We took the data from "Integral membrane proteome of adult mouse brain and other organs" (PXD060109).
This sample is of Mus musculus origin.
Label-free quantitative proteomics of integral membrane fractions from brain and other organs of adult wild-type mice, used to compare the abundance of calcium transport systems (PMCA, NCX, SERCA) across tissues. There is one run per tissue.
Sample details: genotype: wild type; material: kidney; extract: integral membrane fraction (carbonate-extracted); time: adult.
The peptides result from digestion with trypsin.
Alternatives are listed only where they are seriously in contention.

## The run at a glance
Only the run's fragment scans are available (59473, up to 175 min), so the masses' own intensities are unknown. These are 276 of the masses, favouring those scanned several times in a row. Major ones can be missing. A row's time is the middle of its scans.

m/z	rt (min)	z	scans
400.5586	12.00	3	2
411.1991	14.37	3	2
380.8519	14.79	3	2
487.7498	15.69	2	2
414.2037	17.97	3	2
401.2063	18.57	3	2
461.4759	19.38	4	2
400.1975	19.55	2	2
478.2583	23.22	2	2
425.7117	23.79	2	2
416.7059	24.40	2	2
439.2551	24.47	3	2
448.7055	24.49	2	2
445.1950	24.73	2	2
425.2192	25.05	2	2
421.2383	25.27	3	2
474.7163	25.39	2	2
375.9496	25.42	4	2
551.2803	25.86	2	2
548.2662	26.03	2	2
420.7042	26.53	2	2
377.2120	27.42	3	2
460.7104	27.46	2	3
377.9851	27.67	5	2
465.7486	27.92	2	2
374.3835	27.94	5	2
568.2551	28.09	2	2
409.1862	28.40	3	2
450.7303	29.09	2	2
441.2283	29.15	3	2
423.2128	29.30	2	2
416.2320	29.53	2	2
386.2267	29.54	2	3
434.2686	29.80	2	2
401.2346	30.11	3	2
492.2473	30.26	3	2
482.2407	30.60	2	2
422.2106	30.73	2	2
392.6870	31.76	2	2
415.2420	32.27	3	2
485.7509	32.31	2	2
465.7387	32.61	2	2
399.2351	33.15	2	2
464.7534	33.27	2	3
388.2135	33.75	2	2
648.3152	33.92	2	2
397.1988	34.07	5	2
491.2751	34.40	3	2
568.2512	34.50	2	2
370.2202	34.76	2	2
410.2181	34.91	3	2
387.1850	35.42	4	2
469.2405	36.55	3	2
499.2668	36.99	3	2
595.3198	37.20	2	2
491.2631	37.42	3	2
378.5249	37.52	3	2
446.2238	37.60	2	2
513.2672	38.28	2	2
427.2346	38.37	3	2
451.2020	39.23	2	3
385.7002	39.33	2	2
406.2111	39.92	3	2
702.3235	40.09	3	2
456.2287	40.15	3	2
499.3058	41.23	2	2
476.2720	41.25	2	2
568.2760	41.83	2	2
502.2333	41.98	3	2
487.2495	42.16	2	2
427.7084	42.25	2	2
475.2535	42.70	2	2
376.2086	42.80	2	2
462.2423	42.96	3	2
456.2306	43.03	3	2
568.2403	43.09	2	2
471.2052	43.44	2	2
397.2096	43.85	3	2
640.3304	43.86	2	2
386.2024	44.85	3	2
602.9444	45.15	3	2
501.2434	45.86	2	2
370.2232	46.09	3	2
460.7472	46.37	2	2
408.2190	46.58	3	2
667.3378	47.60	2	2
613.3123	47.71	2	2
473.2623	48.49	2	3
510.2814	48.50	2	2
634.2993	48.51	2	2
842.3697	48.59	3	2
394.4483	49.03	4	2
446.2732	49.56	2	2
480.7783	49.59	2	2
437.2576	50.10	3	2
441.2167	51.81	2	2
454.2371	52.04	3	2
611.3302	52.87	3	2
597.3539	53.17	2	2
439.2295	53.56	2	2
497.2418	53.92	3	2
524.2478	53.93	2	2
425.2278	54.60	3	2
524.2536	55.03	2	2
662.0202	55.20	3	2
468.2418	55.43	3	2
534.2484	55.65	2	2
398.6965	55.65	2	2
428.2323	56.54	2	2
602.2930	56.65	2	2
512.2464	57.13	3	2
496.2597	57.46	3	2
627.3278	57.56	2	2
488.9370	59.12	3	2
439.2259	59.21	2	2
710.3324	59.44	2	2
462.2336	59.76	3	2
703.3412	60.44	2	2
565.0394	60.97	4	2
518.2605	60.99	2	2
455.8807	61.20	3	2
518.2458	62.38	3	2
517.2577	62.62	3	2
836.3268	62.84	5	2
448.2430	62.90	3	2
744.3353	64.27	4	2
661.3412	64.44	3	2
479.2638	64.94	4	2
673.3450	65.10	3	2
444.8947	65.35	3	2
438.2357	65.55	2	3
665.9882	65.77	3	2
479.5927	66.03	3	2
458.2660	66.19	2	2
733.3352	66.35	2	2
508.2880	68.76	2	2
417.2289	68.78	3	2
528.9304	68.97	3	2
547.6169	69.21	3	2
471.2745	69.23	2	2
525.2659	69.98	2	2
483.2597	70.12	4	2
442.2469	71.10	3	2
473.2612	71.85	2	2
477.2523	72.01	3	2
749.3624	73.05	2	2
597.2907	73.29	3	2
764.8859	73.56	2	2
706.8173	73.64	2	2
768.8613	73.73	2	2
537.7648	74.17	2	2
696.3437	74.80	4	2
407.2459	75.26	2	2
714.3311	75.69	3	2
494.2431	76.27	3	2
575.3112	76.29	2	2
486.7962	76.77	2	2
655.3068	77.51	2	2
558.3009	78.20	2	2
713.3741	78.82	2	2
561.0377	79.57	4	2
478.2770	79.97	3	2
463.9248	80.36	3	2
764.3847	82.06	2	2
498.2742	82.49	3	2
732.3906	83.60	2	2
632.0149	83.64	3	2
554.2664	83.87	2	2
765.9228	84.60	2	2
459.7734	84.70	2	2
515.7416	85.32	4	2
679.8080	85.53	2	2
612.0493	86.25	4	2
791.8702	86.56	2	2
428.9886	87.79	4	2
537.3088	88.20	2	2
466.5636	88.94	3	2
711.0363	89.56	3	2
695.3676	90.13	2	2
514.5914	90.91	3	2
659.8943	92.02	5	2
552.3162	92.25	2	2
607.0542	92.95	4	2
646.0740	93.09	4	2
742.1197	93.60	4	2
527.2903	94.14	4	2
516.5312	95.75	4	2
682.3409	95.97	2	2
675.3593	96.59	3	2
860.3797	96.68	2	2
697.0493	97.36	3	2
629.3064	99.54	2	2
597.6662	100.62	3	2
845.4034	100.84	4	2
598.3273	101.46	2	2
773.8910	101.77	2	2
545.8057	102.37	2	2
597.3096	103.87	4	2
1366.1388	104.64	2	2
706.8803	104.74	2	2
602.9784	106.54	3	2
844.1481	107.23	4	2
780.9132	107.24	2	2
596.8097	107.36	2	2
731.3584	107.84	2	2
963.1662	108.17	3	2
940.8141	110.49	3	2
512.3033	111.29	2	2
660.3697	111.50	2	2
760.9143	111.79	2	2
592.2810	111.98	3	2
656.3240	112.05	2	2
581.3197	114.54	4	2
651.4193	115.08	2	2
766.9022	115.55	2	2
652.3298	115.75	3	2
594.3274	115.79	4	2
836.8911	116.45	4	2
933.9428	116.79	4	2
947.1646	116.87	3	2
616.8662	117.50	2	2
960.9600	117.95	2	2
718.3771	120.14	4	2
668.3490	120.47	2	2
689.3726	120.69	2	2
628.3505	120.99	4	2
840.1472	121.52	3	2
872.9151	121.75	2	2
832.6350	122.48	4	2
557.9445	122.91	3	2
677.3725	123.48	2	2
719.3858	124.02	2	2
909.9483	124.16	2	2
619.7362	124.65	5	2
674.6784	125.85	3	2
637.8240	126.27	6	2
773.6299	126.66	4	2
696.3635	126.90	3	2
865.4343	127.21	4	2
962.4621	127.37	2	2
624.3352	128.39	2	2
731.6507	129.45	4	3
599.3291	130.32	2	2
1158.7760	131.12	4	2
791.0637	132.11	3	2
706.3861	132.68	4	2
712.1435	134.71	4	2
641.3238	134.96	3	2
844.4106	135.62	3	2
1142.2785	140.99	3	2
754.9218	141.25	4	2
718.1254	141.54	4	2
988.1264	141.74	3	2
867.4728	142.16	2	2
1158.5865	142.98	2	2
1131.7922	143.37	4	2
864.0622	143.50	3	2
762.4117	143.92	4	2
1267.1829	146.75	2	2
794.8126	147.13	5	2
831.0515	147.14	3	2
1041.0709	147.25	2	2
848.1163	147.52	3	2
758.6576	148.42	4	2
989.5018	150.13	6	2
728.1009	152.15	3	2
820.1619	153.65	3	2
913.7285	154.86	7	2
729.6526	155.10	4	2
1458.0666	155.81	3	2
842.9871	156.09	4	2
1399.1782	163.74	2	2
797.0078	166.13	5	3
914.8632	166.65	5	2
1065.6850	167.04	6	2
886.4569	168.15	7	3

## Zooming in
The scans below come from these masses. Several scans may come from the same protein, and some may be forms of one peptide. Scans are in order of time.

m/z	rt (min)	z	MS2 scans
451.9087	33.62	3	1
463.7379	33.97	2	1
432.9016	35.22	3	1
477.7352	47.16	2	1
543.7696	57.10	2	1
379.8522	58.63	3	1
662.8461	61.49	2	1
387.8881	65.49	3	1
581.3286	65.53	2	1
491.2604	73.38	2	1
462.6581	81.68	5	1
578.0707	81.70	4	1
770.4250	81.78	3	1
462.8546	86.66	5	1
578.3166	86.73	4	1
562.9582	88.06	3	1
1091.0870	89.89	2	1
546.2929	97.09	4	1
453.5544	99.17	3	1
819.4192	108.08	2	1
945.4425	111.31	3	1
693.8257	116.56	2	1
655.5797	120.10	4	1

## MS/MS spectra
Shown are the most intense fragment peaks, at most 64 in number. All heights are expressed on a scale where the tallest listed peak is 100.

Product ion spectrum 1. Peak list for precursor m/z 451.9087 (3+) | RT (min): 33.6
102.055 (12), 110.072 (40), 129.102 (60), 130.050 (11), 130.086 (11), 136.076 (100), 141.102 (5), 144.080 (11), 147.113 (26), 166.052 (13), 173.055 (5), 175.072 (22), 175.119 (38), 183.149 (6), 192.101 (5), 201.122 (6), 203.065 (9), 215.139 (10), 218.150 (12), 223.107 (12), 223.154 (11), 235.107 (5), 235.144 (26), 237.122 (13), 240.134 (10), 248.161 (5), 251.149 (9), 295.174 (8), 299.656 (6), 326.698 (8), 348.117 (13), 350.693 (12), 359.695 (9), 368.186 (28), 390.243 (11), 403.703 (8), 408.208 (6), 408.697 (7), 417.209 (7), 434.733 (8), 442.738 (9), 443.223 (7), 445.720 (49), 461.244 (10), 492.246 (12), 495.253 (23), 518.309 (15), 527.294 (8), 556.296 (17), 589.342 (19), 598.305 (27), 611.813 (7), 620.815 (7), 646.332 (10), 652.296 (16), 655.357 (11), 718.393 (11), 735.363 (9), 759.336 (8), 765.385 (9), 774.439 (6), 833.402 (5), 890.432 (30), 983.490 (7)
Peak assignments: 102.055 -> E immonium, 110.072 -> H immonium, 175.119 -> y1, 215.139 -> a2, 326.698 -> y5^2, 434.733 -> y7^2, 492.246 -> y8^2, 556.296 -> y9^2, 611.813 -> y10-H2O^2, 620.815 -> y10^2, 983.490 -> y8
Peptide: IEKDTDGH[+57.0215]LIR
Confidence in the match: 70%

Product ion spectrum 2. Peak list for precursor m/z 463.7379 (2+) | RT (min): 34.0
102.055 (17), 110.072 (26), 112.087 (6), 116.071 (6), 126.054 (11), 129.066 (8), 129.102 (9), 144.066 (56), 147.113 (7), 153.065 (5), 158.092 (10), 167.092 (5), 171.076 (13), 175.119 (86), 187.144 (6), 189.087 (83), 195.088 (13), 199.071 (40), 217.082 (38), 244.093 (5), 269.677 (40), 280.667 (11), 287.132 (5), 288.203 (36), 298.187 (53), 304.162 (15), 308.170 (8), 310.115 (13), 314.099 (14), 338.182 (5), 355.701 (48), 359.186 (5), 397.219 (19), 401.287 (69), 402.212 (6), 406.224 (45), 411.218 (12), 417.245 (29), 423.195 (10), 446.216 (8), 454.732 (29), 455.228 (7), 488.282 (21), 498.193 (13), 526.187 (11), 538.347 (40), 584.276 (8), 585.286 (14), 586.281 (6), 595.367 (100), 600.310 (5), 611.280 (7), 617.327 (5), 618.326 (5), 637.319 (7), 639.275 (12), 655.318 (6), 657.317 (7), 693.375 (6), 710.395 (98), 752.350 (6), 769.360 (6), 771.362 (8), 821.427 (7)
Peak assignments: 110.072 -> H immonium, 112.087 -> R-NH3 immonium, 158.092 -> y1-NH3, 167.092 -> internal GH-CO, 175.119 -> y1, 189.087 -> a2, 195.088 -> internal GH, 199.071 -> b2-H2O, 217.082 -> b2, 269.677 -> y4^2, 288.203 -> y2, 298.187 -> y5^2, 308.170 -> internal GHL, 310.115 -> internal DGH, 314.099 -> b3-H2O, 355.701 -> y6^2, 397.219 -> y7-H2O^2, 401.287 -> y3, 406.224 -> y7^2, 423.195 -> internal DGHL, 454.732 -> parent-H2O^2, 455.228 -> parent-NH3^2, 498.193 -> a5, 526.187 -> b5, 538.347 -> y4, 595.367 -> y5, 611.280 -> a6, 639.275 -> b6, 710.395 -> y6, 752.350 -> b7
Peptide: DTDGHLIR
Confidence in the match: 99%
Likely also present: NSRPEANEALER (3+, m/z 462.56): 304.162 -> y2, 417.245 -> y3, 488.282 -> y4, 584.276 -> b5, 617.327 -> y5, 655.318 -> b6, 769.360 -> b7

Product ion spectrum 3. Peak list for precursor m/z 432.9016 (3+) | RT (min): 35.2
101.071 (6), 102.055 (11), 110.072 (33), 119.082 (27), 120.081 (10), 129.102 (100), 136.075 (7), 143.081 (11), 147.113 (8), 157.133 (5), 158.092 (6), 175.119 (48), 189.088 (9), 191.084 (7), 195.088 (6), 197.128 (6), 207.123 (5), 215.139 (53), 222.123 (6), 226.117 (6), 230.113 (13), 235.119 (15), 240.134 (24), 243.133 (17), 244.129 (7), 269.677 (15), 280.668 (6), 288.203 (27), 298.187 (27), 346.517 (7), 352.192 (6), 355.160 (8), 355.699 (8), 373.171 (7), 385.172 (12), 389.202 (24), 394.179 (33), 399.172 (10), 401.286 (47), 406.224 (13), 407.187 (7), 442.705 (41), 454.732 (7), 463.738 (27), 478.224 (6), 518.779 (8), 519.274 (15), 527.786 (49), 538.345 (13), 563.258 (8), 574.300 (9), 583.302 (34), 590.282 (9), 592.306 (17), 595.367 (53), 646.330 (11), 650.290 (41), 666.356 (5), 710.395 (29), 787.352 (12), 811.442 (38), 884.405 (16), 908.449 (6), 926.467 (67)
Against scan 2, this peptide measures about 370.22 Da heavier. Recurring here: scan 2's y3, y4, y4^2, y5, y5^2, y6, y6^2 and y7^2.
Peak assignments: 102.055 -> E immonium, 110.072 -> H immonium, 158.092 -> y1-NH3, 175.119 -> y1, 195.088 -> internal GH, 215.139 -> a2, 235.119 -> b4-NH3^2, 243.133 -> b2, 244.129 -> internal KD, 269.677 -> y4^2, 288.203 -> y2, 298.187 -> y5^2, 352.192 -> y9^3, 355.160 -> internal EKD-H2O, 355.699 -> y6^2, 373.171 -> internal EKD, 401.286 -> y3, 406.224 -> y7^2, 454.732 -> y8-H2O^2, 463.738 -> y8^2, 518.779 -> y9-H2O^2, 519.274 -> y9-NH3^2, 527.786 -> y9^2, 538.345 -> y4, 583.302 -> y10-H2O^2, 592.306 -> y10^2, 595.367 -> y5, 710.395 -> y6, 811.442 -> y7, 908.449 -> y8-H2O, 926.467 -> y8
Peptide: IEKDTDGHLIR
Confidence in the match: 99%

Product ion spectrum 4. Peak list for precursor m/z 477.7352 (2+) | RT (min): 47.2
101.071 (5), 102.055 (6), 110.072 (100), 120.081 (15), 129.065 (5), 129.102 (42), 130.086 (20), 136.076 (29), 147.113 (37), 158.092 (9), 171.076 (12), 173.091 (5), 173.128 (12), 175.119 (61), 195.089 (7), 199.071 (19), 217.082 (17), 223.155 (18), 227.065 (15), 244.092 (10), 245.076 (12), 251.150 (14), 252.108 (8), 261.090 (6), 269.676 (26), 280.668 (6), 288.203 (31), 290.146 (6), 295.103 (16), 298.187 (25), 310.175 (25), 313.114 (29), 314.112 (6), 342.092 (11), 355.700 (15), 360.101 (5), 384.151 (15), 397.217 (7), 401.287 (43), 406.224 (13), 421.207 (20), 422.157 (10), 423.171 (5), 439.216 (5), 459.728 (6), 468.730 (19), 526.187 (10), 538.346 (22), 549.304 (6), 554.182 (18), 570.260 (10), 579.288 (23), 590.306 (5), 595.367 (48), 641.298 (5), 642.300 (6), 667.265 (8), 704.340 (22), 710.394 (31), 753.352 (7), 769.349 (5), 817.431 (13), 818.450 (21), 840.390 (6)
Against scan 2, this peptide measures about 27.99 Da heavier. The peaks in common include that scan's y3, y4, y4^2, y5, y5^2, y6, y6^2 and y7^2. Moved by the same mass: that scan's b2 to 245.076, b5 to 554.182, b6 to 667.265.
Peak assignments: 110.072 -> H immonium, 158.092 -> y1-NH3, 175.119 -> y1, 195.089 -> internal GH, 217.082 -> a2, 223.155 -> internal HL-CO, 227.065 -> b2-H2O, 245.076 -> b2, 251.150 -> internal HL, 269.676 -> y4^2, 288.203 -> y2, 298.187 -> y5^2, 342.092 -> b3-H2O, 355.700 -> y6^2, 360.101 -> b3, 397.217 -> y7-H2O^2, 401.287 -> y3, 406.224 -> y7^2, 468.730 -> parent-H2O^2, 526.187 -> a5, 538.346 -> y4, 554.182 -> b5, 595.367 -> y5, 667.265 -> b6, 710.394 -> y6
Peptide: [+27.9949]-DTDGHLIR
Confidence in the match: 90%

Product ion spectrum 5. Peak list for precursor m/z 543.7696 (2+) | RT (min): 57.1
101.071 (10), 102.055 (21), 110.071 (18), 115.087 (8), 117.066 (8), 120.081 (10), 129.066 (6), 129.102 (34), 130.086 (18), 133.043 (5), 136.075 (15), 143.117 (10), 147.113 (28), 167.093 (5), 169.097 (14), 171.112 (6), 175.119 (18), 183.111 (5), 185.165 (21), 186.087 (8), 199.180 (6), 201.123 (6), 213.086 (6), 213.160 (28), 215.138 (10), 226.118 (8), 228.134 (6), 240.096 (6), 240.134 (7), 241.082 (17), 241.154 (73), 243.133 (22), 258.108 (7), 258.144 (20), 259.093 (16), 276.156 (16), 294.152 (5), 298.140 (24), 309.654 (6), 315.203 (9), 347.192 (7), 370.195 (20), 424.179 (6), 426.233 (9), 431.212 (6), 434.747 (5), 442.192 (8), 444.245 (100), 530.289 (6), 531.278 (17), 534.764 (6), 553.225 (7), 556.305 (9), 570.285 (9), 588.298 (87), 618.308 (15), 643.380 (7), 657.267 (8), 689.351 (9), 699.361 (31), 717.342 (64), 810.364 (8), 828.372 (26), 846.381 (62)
Peak assignments: 102.055 -> E immonium, 129.102 -> y1-H2O, 130.086 -> y1-NH3, 147.113 -> y1, 169.097 -> internal PA, 213.160 -> a2, 215.138 -> internal IE-CO, 241.082 -> internal EE-H2O, 241.154 -> b2, 243.133 -> internal IE, 258.144 -> y2-H2O, 259.093 -> internal EE, 276.156 -> y2, 298.140 -> internal PAE, 347.192 -> y3, 370.195 -> b3, 426.233 -> y4-H2O, 444.245 -> y4, 531.278 -> y5, 534.764 -> parent-H2O^2, 570.285 -> y6-H2O, 588.298 -> y6, 717.342 -> y7, 828.372 -> y8-H2O, 846.381 -> y8
Peptide: [+27.9949]-VIEEGSPAEK
Confidence in the match: 85%

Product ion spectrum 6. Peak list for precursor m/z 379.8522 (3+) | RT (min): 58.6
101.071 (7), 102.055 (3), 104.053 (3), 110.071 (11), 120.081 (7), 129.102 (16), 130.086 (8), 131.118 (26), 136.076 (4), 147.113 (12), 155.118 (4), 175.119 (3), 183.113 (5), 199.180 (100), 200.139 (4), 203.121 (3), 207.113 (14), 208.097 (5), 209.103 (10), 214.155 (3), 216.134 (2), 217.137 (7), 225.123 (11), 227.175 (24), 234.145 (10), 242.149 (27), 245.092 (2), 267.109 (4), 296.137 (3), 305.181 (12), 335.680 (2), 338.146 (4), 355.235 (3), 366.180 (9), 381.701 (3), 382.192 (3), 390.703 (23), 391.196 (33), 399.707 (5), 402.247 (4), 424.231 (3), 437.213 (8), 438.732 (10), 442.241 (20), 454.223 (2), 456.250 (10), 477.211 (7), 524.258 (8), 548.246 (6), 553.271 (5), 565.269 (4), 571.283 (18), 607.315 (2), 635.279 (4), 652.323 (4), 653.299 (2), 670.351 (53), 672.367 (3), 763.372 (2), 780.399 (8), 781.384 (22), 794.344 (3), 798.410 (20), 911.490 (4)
Peak assignments: none
Peptide: no confident match

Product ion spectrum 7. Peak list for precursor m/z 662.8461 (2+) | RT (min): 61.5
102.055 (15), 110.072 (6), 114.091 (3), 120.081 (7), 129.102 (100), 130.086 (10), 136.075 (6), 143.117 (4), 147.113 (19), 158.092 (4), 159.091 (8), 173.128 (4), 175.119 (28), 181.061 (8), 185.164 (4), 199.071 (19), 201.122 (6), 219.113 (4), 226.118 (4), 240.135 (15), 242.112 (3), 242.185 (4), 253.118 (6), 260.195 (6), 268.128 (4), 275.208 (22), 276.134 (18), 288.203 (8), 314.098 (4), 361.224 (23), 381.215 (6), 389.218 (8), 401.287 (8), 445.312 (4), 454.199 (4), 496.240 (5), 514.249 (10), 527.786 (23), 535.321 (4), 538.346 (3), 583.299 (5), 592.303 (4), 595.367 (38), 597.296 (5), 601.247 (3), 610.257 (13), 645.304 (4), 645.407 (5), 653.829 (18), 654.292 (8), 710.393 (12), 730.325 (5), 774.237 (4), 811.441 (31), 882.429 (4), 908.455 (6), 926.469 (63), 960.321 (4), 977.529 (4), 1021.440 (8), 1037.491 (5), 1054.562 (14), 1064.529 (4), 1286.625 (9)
Relative to scan 3, the neutral mass is about 27.99 Da heavier. The peaks in common include that scan's y3, y4, y5, y6, y7, y8, y9^2 and y10^2.
Peak assignments: 102.055 -> E immonium, 110.072 -> H immonium, 114.091 -> a1, 158.092 -> y1-NH3, 175.119 -> y1, 253.118 -> b2-H2O, 288.203 -> y2, 381.215 -> b3-H2O, 401.287 -> y3, 496.240 -> b4-H2O, 514.249 -> b4, 527.786 -> y9^2, 538.346 -> y4, 583.299 -> y10-H2O^2, 592.303 -> y10^2, 595.367 -> y5, 710.393 -> y6, 730.325 -> b6, 811.441 -> y7, 908.455 -> y8-H2O, 926.469 -> y8, 1037.491 -> b9, 1054.562 -> y9
Peptide: [+27.9949]-IEKDTDGHLIR
Confidence in the match: 85%

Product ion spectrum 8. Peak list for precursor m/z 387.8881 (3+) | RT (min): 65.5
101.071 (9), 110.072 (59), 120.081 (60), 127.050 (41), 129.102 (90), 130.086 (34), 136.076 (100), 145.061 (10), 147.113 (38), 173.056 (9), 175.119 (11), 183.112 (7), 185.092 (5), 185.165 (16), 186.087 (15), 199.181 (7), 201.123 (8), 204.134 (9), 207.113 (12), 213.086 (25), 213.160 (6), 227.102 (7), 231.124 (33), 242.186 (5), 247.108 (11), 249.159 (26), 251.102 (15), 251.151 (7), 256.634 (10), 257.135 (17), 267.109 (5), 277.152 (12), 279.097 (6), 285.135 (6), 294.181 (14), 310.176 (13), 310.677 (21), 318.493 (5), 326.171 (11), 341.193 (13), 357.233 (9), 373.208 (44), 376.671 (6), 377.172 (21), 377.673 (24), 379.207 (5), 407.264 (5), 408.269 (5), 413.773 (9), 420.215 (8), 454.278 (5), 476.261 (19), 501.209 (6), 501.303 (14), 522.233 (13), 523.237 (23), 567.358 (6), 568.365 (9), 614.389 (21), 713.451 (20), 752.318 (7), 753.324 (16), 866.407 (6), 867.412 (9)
Peak assignments: 129.102 -> y1-H2O, 130.086 -> y1-NH3, 136.076 -> Y immonium, 145.061 -> a2, 147.113 -> y1, 173.056 -> b2, 357.233 -> y6^2, 373.208 -> y3, 413.773 -> y7^2, 501.303 -> y4, 614.389 -> y5, 713.451 -> y6
Peptide: GDYLVLKPEK
Confidence in the match: 99%

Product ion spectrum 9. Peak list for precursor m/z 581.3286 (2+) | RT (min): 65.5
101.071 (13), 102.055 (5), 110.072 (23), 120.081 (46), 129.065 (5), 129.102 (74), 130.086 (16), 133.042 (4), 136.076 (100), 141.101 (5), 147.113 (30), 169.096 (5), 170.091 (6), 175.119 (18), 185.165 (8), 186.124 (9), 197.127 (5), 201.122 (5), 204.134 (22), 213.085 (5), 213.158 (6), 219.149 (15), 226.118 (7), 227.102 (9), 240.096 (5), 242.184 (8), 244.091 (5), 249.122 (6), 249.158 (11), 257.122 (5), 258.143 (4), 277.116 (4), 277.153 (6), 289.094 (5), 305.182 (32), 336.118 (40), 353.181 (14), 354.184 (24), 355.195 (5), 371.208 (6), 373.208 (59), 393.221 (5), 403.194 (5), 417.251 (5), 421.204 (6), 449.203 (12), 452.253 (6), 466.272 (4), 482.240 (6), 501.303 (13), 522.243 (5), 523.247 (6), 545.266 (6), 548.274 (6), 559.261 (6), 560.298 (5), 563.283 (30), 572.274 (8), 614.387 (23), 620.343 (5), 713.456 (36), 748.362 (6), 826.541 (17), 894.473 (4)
Same neutral mass as scan 8, in a different charge state and at about the same time. Shared peaks include that scan's y1, y3, y4, y5 and y6.
Peak assignments: 102.055 -> E immonium, 129.102 -> y1-H2O, 130.086 -> y1-NH3, 136.076 -> Y immonium, 147.113 -> y1, 258.143 -> y2-H2O, 336.118 -> b3, 355.195 -> y3-H2O, 373.208 -> y3, 449.203 -> b4, 501.303 -> y4, 548.274 -> b5, 614.387 -> y5, 713.456 -> y6, 826.541 -> y7
Peptide: GDYLVLKPEK
Confidence in the match: 99%

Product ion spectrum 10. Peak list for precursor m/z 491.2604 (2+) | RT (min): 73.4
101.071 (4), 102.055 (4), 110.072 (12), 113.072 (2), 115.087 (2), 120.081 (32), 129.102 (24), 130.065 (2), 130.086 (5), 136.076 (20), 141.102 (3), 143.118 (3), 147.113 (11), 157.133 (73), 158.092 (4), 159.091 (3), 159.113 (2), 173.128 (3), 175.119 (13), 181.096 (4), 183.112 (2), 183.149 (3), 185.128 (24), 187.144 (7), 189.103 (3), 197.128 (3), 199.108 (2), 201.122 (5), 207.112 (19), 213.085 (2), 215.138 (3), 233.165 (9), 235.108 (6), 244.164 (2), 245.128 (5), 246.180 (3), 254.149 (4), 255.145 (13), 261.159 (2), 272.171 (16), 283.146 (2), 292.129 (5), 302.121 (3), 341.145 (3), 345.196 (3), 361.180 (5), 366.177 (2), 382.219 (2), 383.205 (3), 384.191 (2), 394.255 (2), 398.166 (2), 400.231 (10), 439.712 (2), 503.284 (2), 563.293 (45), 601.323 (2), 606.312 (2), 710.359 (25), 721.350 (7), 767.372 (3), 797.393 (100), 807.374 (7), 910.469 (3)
Peak assignments: 101.071 -> Q immonium, 120.081 -> F immonium, 136.076 -> Y immonium, 157.133 -> a2, 158.092 -> y1-NH3, 173.128 -> internal LS-CO, 175.119 -> y1, 183.112 -> internal LS-H2O, 185.128 -> b2, 201.122 -> internal LS, 207.112 -> internal SF-CO, 235.108 -> internal SF, 244.164 -> a3, 254.149 -> b3-H2O, 255.145 -> y2-NH3, 272.171 -> y2, 292.129 -> internal YQ, 382.219 -> y3-H2O, 383.205 -> y3-NH3, 400.231 -> y3, 563.293 -> y4, 797.393 -> y6, 910.469 -> y7
Peptide: ALSFYQPR
Confidence in the match: 99%

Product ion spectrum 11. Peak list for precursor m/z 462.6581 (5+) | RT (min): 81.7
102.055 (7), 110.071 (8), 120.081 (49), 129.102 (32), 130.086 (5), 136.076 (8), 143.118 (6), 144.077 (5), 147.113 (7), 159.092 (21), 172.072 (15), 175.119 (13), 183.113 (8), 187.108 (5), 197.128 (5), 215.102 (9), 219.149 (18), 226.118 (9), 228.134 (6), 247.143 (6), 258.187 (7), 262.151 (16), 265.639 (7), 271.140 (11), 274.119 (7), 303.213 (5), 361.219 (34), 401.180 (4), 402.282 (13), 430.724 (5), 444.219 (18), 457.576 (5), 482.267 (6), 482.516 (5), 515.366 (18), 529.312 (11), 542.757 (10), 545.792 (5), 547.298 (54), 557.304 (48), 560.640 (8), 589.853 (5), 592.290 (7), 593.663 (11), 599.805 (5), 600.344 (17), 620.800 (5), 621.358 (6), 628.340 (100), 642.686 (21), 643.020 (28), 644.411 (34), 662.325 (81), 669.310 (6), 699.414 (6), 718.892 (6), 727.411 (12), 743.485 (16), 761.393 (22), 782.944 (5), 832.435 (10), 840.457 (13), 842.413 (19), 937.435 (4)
Peak assignments: 102.055 -> E immonium, 110.071 -> H immonium, 120.081 -> F immonium, 129.102 -> y1-H2O, 130.086 -> y1-NH3, 147.113 -> y1, 228.134 -> b2, 258.187 -> y4^2, 271.140 -> internal NGV, 303.213 -> y2, 402.282 -> y3, 515.366 -> y4, 560.640 -> y14^3, 589.853 -> y10^2, 593.663 -> y15^3, 642.686 -> y16^3, 643.020 -> y16^3 13C, 644.411 -> y5, 718.892 -> y12^2, 782.944 -> y13^2, 840.457 -> y14^2
Peptide: INGVFVDKEEHAQVVELVRK
Confidence in the match: 99%
Likely also present: RAESLAVDWVSR (3+, m/z 463.58): 175.119 -> y1, 262.151 -> y2, 361.219 -> y3, 444.219 -> b4, 547.298 -> y4, 557.304 -> b5, 628.340 -> b6, 662.325 -> y5, 727.411 -> b7, 761.393 -> y6, 832.435 -> y7

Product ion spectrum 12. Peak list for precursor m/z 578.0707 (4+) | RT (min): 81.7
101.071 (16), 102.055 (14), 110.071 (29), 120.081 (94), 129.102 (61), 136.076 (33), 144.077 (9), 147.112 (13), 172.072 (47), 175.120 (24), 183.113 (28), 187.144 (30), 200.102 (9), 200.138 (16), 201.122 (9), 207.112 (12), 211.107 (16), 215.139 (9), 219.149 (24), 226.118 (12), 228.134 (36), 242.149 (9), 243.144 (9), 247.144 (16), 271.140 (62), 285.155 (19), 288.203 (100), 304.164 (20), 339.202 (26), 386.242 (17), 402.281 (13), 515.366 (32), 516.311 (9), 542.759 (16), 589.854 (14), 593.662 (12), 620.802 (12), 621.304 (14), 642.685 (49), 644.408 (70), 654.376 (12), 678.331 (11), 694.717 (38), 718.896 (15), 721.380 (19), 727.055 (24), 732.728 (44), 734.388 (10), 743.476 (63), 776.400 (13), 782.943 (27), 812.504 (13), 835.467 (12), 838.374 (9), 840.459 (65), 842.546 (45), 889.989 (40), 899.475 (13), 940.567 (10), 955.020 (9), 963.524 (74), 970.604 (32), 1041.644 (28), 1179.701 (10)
The same neutral mass as scan 11, at another charge and at about the same time. The peaks in common include scan 11's y4, y5, y10^2, y12^2, y13^2, y14^2, y15^3 and y16^3.
Peak assignments: 101.071 -> Q immonium, 102.055 -> E immonium, 110.071 -> H immonium, 120.081 -> F immonium, 129.102 -> y1-H2O, 144.077 -> internal NG-CO, 147.112 -> y1, 172.072 -> internal NG, 200.102 -> internal AQ, 200.138 -> a2, 211.107 -> b2-NH3, 219.149 -> internal VF-CO, 228.134 -> b2, 247.144 -> internal VF, 271.140 -> internal NGV, 285.155 -> b3, 304.164 -> internal GVF, 402.281 -> y3, 515.366 -> y4, 589.854 -> y10^2, 593.662 -> y15^3, 642.685 -> y16^3, 644.408 -> y5, 654.376 -> y11^2, 694.717 -> y18^3, 718.896 -> y12^2, 732.728 -> y19^3, 743.476 -> y6, 782.943 -> y13^2, 840.459 -> y14^2, 842.546 -> y7, 889.989 -> y15^2, 955.020 -> y16-NH3^2, 963.524 -> y16^2, 970.604 -> y8, 1041.644 -> y9
Peptide: INGVFVDKEEHAQVVELVRK
Confidence in the match: 99%

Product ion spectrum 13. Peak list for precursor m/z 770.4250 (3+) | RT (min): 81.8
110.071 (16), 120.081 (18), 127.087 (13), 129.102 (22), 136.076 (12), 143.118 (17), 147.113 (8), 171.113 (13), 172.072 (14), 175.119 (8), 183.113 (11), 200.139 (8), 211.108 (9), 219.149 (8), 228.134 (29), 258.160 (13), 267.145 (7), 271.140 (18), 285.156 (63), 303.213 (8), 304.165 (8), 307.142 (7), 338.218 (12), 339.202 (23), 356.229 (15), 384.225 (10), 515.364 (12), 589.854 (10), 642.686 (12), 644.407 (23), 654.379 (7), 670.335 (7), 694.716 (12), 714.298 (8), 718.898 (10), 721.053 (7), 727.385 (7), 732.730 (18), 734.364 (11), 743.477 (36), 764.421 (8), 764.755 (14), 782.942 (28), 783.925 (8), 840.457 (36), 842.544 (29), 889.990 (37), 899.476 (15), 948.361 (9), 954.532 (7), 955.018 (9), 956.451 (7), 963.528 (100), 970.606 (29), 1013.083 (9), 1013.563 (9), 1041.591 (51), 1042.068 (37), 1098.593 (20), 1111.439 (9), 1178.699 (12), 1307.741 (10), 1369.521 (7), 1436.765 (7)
The same neutral mass as scan 12, at another charge and at about the same time. Shared peaks include that scan's y11^2, y12^2, y13^2, y14^2, y15^2, y16^2, y18^3 and y19^3.
Peak assignments: 110.071 -> H immonium, 120.081 -> F immonium, 129.102 -> y1-H2O, 147.113 -> y1, 172.072 -> internal NG, 200.139 -> a2, 211.108 -> b2-NH3, 228.134 -> b2, 267.145 -> b3-H2O, 271.140 -> internal NGV, 285.156 -> b3, 303.213 -> y2, 304.165 -> internal GVF, 356.229 -> a4, 384.225 -> b4, 515.364 -> y4, 589.854 -> y10^2, 644.407 -> y5, 654.379 -> y11^2, 670.335 -> b12^2, 694.716 -> y18^3, 718.898 -> y12^2, 732.730 -> y19^3, 734.364 -> b13^2, 743.477 -> y6, 764.421 -> parent-H2O^3, 764.755 -> parent-NH3^3, 782.942 -> y13^2, 840.457 -> y14^2, 842.544 -> y7, 889.990 -> y15^2, 955.018 -> y16-NH3^2, 963.528 -> y16^2, 970.606 -> y8, 1098.593 -> y19^2, 1178.699 -> y10, 1307.741 -> y11
Peptide: INGVFVDKEEHAQVVELVRK
Confidence in the match: 99%

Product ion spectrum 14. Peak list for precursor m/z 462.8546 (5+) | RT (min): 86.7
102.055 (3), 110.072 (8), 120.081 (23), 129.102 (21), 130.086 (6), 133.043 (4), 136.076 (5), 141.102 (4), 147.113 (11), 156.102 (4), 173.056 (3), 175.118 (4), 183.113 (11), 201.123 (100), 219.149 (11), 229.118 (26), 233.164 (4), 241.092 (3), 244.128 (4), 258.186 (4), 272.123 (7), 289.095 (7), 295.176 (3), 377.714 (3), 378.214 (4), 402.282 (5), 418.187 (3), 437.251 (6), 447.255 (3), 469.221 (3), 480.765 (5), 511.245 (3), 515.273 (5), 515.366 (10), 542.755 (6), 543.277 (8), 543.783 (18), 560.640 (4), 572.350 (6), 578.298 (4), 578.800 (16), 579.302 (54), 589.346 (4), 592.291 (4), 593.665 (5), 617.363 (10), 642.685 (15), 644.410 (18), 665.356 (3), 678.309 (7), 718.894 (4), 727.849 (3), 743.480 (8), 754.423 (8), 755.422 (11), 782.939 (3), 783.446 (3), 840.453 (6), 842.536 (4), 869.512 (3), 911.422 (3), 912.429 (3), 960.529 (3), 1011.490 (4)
Relative to scan 11, the neutral mass is about 0.98 Da heavier. The peaks in common include scan 11's y4^2, y5, y12^2, y13^2, y14^2, y14^3, y15^3 and y16^3. Moved by the same mass: that scan's b2 to 229.118.
Peak assignments: 102.055 -> E immonium, 110.072 -> H immonium, 120.081 -> F immonium, 129.102 -> y1-H2O, 130.086 -> y1-NH3, 147.113 -> y1, 173.056 -> internal N[+0.9840]G, 201.123 -> a2, 229.118 -> b2, 244.128 -> internal DK, 258.186 -> y4^2, 272.123 -> internal N[+0.9840]GV, 402.282 -> y3, 515.366 -> y4, 560.640 -> y14^3, 593.665 -> y15^3, 642.685 -> y16^3, 644.410 -> y5, 718.894 -> y12^2, 743.480 -> y6, 782.939 -> y13^2, 783.446 -> y13^2 13C, 840.453 -> y14^2, 842.536 -> y7
Peptide: IN[+0.9840]GVFVDKEEHAQVVELVRK
Confidence in the match: 90%

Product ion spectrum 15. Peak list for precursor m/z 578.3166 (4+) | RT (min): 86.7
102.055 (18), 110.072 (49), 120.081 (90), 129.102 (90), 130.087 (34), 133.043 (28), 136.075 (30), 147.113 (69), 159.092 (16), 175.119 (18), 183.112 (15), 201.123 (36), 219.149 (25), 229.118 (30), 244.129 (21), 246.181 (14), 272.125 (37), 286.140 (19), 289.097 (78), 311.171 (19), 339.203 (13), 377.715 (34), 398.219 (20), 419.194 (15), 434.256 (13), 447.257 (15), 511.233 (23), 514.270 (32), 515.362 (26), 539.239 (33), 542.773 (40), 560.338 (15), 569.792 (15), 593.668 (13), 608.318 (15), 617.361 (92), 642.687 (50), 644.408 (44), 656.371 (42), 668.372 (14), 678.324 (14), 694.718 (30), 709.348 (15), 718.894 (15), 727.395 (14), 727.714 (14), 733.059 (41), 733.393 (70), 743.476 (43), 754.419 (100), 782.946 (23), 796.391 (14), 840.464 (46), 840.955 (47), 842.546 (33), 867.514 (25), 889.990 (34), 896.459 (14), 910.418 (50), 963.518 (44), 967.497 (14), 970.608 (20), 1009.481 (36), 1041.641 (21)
The same neutral mass as scan 14, at another charge and at about the same time. Shared peaks include scan 14's y5, y6, y7, y12^2, y13^2, y14^2, y15^3 and y16^3.
Peak assignments: 102.055 -> E immonium, 110.072 -> H immonium, 120.081 -> F immonium, 129.102 -> y1-H2O, 130.087 -> y1-NH3, 147.113 -> y1, 201.123 -> a2, 229.118 -> b2, 244.129 -> internal DK, 272.125 -> internal N[+0.9840]GV, 286.140 -> b3, 419.194 -> internal N[+0.9840]GVF, 514.270 -> b5-H2O, 515.362 -> y4, 593.668 -> y15^3, 642.687 -> y16^3, 644.408 -> y5, 694.718 -> y18^3, 718.894 -> y12^2, 733.059 -> y19^3, 733.393 -> y19^3 13C, 743.476 -> y6, 782.946 -> y13^2, 840.464 -> y14^2, 842.546 -> y7, 889.990 -> y15^2, 963.518 -> y16^2, 970.608 -> y8, 1041.641 -> y9
Peptide: IN[+0.9840]GVFVDKEEHAQVVELVRK
Confidence in the match: 98%

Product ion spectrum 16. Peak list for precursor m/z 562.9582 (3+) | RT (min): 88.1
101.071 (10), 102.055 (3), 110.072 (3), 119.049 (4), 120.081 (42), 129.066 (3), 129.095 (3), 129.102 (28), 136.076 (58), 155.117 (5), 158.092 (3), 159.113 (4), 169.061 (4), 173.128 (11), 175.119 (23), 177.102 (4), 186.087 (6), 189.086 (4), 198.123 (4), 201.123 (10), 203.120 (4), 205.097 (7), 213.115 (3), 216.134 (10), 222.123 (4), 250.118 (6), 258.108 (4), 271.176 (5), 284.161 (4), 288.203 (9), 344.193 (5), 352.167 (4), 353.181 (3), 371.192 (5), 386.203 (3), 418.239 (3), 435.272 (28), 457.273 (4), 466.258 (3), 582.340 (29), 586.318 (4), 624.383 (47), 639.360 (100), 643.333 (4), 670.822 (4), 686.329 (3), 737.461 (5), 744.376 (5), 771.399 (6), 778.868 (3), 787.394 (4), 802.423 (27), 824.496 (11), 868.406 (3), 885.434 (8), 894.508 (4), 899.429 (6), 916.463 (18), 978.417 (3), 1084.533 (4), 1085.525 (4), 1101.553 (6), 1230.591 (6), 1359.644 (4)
Peak assignments: 101.071 -> Q immonium, 102.055 -> E immonium, 120.081 -> F immonium, 136.076 -> Y immonium, 158.092 -> y1-NH3, 173.128 -> a2, 175.119 -> y1, 177.102 -> internal GF-CO, 186.087 -> internal GQ, 198.123 -> internal SK-H2O, 201.123 -> b2, 205.097 -> internal GF, 216.134 -> internal SK, 258.108 -> internal QE, 271.176 -> y2-NH3, 288.203 -> y2, 344.193 -> internal SKQ, 352.167 -> internal GFF, 386.203 -> b7^2, 418.239 -> y3-NH3, 435.272 -> y3, 457.273 -> b4, 582.340 -> y4, 586.318 -> b5, 639.360 -> y5, 670.822 -> y11-H2O^2, 771.399 -> b7, 787.394 -> y13^2, 802.423 -> y6, 868.406 -> b8-NH3, 885.434 -> b8, 916.463 -> y7, 1101.553 -> y9, 1230.591 -> y10
Peptide: LSKQEGQNYGFFLR
Confidence in the match: 99%

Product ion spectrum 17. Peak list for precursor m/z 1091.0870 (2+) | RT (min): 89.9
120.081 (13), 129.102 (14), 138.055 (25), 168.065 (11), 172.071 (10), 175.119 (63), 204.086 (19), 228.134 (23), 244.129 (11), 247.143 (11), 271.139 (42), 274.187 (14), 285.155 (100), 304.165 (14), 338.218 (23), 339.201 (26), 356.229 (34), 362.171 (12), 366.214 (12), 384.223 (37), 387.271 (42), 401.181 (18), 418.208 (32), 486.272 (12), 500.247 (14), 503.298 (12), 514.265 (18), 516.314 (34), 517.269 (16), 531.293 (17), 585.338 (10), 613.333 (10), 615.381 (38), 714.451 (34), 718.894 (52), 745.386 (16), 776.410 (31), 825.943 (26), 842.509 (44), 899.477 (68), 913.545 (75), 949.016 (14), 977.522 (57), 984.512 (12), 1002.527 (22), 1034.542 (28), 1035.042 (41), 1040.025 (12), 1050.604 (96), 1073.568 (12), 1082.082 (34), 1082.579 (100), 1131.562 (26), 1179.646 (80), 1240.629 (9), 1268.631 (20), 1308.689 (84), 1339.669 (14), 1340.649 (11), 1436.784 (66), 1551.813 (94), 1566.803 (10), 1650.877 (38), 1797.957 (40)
Compared with scan 13, this peptide measures about 128.09 Da lighter. Recurring here: that scan's b2, b3 and b4. Moved by the same mass: scan 13's y2 to 175.119 (y1 here), y4 to 387.271 (y3 here), y5 to 516.314 (y4 here), y6 to 615.381 (y5 here), y7 to 714.451 (y6 here).
Peak assignments: 120.081 -> F immonium, 172.071 -> internal NG, 175.119 -> y1, 228.134 -> b2, 244.129 -> internal DK, 247.143 -> internal VF, 271.139 -> internal NGV, 274.187 -> y2, 285.155 -> b3, 304.165 -> internal GVF, 356.229 -> a4, 362.171 -> internal FVD, 366.214 -> b4-H2O, 384.223 -> b4, 387.271 -> y3, 418.208 -> internal NGVF, 503.298 -> a5, 514.265 -> b5-NH3, 516.314 -> y4, 531.293 -> b5, 613.333 -> b6-NH3, 615.381 -> y5, 714.451 -> y6, 718.894 -> y12^2, 745.386 -> b7, 776.410 -> y13^2, 825.943 -> y14^2, 842.509 -> y7, 899.477 -> y15^2, 913.545 -> y8, 949.016 -> y16^2, 977.522 -> y17^2, 984.512 -> b9-H2O, 1002.527 -> b9, 1034.542 -> y18^2, 1035.042 -> y18^2 13C, 1050.604 -> y9, 1082.082 -> parent-H2O^2, 1082.579 -> parent-NH3^2, 1131.562 -> b10, 1179.646 -> y10, 1240.629 -> a11, 1268.631 -> b11, 1308.689 -> y11, 1339.669 -> b12, 1436.784 -> y12, 1551.813 -> y13, 1650.877 -> y14, 1797.957 -> y15
Peptide: INGVFVDKEEHAQVVELVR
Confidence in the match: 99%

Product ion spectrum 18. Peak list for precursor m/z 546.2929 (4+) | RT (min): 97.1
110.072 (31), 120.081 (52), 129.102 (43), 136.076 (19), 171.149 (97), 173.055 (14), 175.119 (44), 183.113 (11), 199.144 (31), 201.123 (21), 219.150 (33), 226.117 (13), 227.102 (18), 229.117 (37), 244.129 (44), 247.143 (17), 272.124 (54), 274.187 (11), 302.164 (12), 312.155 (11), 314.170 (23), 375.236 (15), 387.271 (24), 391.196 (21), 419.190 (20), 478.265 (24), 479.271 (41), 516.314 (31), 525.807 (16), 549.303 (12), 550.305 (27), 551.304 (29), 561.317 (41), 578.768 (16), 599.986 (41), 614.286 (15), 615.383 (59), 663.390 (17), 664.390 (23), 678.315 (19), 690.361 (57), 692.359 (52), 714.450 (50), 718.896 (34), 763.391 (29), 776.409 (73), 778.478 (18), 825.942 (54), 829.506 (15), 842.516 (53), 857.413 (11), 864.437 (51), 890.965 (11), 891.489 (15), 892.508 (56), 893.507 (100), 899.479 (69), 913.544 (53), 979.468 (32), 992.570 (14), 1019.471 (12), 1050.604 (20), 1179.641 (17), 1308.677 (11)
Compared with scan 17, this peptide measures about 0.98 Da heavier. Recurring here: scan 17's y8, y9, y10, y11, y12^2, y13^2, y14^2 and y15^2. Shifted by that mass: scan 17's b2 to 229.117.
Peak assignments: 110.072 -> H immonium, 120.081 -> F immonium, 171.149 -> internal VV-CO, 173.055 -> internal N[+0.9840]G, 175.119 -> y1, 199.144 -> internal VV, 201.123 -> a2, 219.150 -> internal VF-CO, 229.117 -> b2, 244.129 -> internal DK, 247.143 -> internal VF, 272.124 -> internal N[+0.9840]GV, 274.187 -> y2, 387.271 -> y3, 419.190 -> internal N[+0.9840]GVF, 516.314 -> y4, 525.807 -> y9^2, 599.986 -> y15^3, 615.383 -> y5, 690.361 -> y18^3, 714.450 -> y6, 718.896 -> y12^2, 776.409 -> y13^2, 825.942 -> y14^2, 842.516 -> y7, 890.965 -> y15-NH3^2, 899.479 -> y15^2, 913.544 -> y8, 1050.604 -> y9, 1179.641 -> y10, 1308.677 -> y11
Peptide: IN[+0.9840]GVFVDKEEHAQVVELVR
Confidence in the match: 98%

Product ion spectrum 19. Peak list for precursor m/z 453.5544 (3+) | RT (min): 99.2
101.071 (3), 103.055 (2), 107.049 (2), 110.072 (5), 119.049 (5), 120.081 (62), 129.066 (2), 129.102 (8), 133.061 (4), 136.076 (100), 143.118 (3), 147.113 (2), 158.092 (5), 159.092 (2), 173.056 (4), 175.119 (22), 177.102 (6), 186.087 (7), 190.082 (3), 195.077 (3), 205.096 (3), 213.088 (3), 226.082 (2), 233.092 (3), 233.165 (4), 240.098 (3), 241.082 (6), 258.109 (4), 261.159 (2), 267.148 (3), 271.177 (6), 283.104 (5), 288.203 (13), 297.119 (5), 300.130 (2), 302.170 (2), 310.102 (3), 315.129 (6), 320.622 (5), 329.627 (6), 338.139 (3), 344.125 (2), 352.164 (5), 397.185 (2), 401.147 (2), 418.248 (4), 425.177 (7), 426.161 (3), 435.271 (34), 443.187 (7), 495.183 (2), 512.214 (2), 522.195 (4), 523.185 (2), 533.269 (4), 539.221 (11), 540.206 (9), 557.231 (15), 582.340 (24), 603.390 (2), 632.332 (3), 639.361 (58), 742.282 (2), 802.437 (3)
Relative to scan 16, the neutral mass is about 328.21 Da lighter. Shared peaks include scan 16's y1, y2, y3, y4 and y5. Shifted by that mass: scan 16's b5 to 258.109 (b2 here), b7 to 443.187 (b4 here), b8 to 557.231 (b5 here).
Peak assignments: 101.071 -> a1, 120.081 -> F immonium, 136.076 -> Y immonium, 158.092 -> y1-NH3, 175.119 -> y1, 177.102 -> internal GF-CO, 186.087 -> internal GQ, 205.096 -> internal GF, 233.165 -> internal FL-CO, 240.098 -> b2-H2O, 241.082 -> b2-NH3, 258.109 -> b2, 261.159 -> internal FL, 271.177 -> y2-NH3, 288.203 -> y2, 297.119 -> b3-H2O, 300.130 -> internal GQN, 315.129 -> b3, 352.164 -> internal GFF, 418.248 -> y3-NH3, 425.177 -> b4-H2O, 426.161 -> b4-NH3, 435.271 -> y3, 443.187 -> b4, 539.221 -> b5-H2O, 540.206 -> b5-NH3, 557.231 -> b5, 582.340 -> y4, 639.361 -> y5
Peptide: QEGQNYGFFLR
Confidence in the match: 99%

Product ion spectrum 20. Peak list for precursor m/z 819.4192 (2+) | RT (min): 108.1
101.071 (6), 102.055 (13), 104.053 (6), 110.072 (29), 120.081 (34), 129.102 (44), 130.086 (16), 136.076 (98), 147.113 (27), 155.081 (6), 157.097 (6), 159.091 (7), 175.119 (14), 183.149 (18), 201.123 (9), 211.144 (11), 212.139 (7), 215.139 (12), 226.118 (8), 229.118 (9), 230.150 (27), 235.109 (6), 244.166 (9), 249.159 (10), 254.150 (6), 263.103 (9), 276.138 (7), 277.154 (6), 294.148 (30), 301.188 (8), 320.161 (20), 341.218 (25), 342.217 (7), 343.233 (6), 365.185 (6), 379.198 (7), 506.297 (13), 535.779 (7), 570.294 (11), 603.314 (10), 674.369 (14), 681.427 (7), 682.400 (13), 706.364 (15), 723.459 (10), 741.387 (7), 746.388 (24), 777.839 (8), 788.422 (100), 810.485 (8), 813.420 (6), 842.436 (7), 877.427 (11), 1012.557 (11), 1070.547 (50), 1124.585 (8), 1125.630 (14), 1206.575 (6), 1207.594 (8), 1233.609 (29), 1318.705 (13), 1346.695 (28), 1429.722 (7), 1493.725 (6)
Peak assignments: 101.071 -> Q immonium, 104.053 -> M immonium, 129.102 -> a2, 130.086 -> y1-NH3, 136.076 -> Y immonium, 147.113 -> y1, 157.097 -> b2, 230.150 -> y2-CH4SO, 276.138 -> y2-H2O, 294.148 -> y2, 301.188 -> y3-CH4SO, 320.161 -> b3, 365.185 -> y3, 746.388 -> y7, 877.427 -> y8
Peptide: GVYLTNIMPQGVAM[+15.9949]K
Confidence in the match: 99%

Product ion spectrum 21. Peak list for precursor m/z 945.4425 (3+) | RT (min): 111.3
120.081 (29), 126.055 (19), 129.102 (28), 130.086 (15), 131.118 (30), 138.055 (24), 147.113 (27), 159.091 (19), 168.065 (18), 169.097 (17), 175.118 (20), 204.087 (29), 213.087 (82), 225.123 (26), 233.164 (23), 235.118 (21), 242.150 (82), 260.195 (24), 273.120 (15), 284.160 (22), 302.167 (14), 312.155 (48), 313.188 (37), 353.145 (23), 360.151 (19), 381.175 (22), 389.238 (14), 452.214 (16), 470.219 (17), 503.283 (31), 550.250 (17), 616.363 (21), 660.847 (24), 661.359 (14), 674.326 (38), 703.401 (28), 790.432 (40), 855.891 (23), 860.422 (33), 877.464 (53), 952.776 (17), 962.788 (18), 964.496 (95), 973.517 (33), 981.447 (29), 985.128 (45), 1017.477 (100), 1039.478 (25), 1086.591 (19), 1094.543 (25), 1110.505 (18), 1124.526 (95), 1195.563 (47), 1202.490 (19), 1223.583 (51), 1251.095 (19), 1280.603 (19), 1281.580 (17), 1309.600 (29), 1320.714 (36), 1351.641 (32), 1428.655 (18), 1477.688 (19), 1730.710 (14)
Peak assignments: 129.102 -> y1-H2O, 130.086 -> y1-NH3, 147.113 -> y1, 159.091 -> W immonium, 225.123 -> b2-NH3, 242.150 -> b2, 260.195 -> y2, 273.120 -> internal SNA, 313.188 -> b3, 360.151 -> internal ASSN, 389.238 -> y3, 503.283 -> y4, 616.363 -> y5, 703.401 -> y6, 790.432 -> y7, 855.891 -> b16^2, 860.422 -> y8-NH3, 877.464 -> y8, 964.496 -> y9, 981.447 -> b8, 1094.543 -> b9, 1124.526 -> y10, 1195.563 -> y11, 1223.583 -> b10, 1280.603 -> b11, 1309.600 -> y12, 1351.641 -> b12
Peptide: LQAWVMHDIEGASSNAC[+57.0215]SSSSLNELK
Confidence in the match: 99%

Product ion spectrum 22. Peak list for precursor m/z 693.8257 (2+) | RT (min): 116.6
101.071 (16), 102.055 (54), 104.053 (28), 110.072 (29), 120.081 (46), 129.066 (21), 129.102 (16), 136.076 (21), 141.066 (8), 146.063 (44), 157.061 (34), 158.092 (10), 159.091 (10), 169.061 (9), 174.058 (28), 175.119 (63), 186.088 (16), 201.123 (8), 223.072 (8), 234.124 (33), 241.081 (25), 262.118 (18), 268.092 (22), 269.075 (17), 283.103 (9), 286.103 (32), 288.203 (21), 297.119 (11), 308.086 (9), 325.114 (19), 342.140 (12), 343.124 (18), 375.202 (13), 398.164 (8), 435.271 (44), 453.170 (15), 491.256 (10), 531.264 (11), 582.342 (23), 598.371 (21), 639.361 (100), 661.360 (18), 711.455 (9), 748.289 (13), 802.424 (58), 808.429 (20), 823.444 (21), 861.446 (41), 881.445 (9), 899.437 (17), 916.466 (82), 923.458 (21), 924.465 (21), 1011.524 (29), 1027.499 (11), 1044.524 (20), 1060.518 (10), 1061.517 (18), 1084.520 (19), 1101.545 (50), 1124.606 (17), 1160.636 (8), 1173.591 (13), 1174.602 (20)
Against scan 19, this peptide measures about 28.00 Da heavier. The peaks in common include that scan's y1, y2, y3, y4 and y5. Moved by the same mass: scan 19's b2 to 286.103, b3 to 343.124.
Peak assignments: 101.071 -> Q immonium, 102.055 -> E immonium, 120.081 -> F immonium, 129.066 -> a1, 136.076 -> Y immonium, 157.061 -> b1, 158.092 -> y1-NH3, 175.119 -> y1, 186.088 -> internal GQ, 268.092 -> b2-H2O, 269.075 -> b2-NH3, 286.103 -> b2, 288.203 -> y2, 325.114 -> b3-H2O, 343.124 -> b3, 435.271 -> y3, 453.170 -> b4-H2O, 582.342 -> y4, 639.361 -> y5, 748.289 -> b6, 802.424 -> y6, 899.437 -> y7-NH3, 916.466 -> y7, 1027.499 -> y8-NH3, 1044.524 -> y8, 1084.520 -> y9-NH3, 1101.545 -> y9
Peptide: [+27.9949]-QEGQNYGFFLR
Confidence in the match: 80%

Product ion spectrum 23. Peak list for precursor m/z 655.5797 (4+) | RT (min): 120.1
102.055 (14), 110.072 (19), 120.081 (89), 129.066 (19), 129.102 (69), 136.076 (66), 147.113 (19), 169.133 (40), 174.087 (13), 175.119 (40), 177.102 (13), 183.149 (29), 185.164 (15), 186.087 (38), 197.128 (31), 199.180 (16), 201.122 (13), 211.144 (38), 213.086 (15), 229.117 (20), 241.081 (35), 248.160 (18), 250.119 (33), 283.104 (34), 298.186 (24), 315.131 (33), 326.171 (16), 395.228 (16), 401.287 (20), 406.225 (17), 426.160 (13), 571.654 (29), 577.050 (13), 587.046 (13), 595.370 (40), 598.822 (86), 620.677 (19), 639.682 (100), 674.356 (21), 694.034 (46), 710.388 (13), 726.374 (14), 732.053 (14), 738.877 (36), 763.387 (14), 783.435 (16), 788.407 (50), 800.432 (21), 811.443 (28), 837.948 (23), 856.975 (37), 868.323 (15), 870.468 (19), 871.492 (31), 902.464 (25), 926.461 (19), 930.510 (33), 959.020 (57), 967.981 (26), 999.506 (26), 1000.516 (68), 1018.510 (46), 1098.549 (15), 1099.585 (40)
Relative to scan 3, the neutral mass is about 1322.61 Da heavier. Shared peaks include that scan's y1, y3, y5, y5^2, y6, y7, y7^2 and y8.
Peak assignments: 102.055 -> E immonium, 110.072 -> H immonium, 120.081 -> F immonium, 136.076 -> Y immonium, 175.119 -> y1, 186.087 -> internal GQ, 213.086 -> a2, 241.081 -> b2, 298.186 -> y5^2, 315.131 -> internal EGQ, 401.287 -> y3, 406.225 -> y7^2, 426.160 -> b4, 571.654 -> y14^3, 595.370 -> y5, 620.677 -> y15^3, 639.682 -> y16^3, 694.034 -> y17^3, 710.388 -> y6, 732.053 -> y18^3, 783.435 -> y13^2, 811.443 -> y7, 856.975 -> y14^2, 926.461 -> y8, 930.510 -> y15^2, 959.020 -> y16^2
Peptide: [-17.0265]-QEGQNYGFFLRIEKDTDGHLIR
Confidence in the match: 99%

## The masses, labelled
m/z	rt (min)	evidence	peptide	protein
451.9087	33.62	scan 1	IEKDTDGH[+57.0215]LIR (uncertain)	Pdzk1, if the peptide is right
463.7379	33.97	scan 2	DTDGHLIR	Pdzk1
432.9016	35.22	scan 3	IEKDTDGHLIR	Pdzk1
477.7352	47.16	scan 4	[+27.9949]-DTDGHLIR	Pdzk1
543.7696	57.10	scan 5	[+27.9949]-VIEEGSPAEK	Pdzk1
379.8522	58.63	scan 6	unlabelled	-
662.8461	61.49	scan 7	[+27.9949]-IEKDTDGHLIR	Pdzk1
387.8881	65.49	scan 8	GDYLVLKPEK	L2hgdh
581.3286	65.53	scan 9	GDYLVLKPEK	L2hgdh
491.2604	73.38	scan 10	ALSFYQPR	Pzp
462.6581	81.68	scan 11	INGVFVDKEEHAQVVELVRK	Pdzk1
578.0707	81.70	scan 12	INGVFVDKEEHAQVVELVRK	Pdzk1
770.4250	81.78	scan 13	INGVFVDKEEHAQVVELVRK	Pdzk1
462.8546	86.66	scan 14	IN[+0.9840]GVFVDKEEHAQVVELVRK	Pdzk1
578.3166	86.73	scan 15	IN[+0.9840]GVFVDKEEHAQVVELVRK	Pdzk1
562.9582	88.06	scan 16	LSKQEGQNYGFFLR	Pdzk1
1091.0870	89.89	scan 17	INGVFVDKEEHAQVVELVR	Pdzk1
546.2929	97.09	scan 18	IN[+0.9840]GVFVDKEEHAQVVELVR	Pdzk1
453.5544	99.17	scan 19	QEGQNYGFFLR	Pdzk1
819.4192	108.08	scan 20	GVYLTNIMPQGVAM[+15.9949]K	a variant or close relative of Pdzk1
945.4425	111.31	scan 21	LQAWVMHDIEGASSNAC[+57.0215]SSSSLNELK	Cd38
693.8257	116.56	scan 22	[+27.9949]-QEGQNYGFFLR (uncertain)	Pdzk1, if the peptide is right
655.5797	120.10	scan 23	[-17.0265]-QEGQNYGFFLRIEKDTDGHLIR	Pdzk1

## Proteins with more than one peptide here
- Scans 2, 3, 4, 5, 7, 11, 12, 13, 14, 15, 16, 17, 18, 19, 20 and 23: 9 peptides of Na(+)/H(+) exchange regulatory cofactor NHE-RF3 (Pdzk1, Q9JIL4) or of its close relatives. Scans 1 and 22 may belong here too.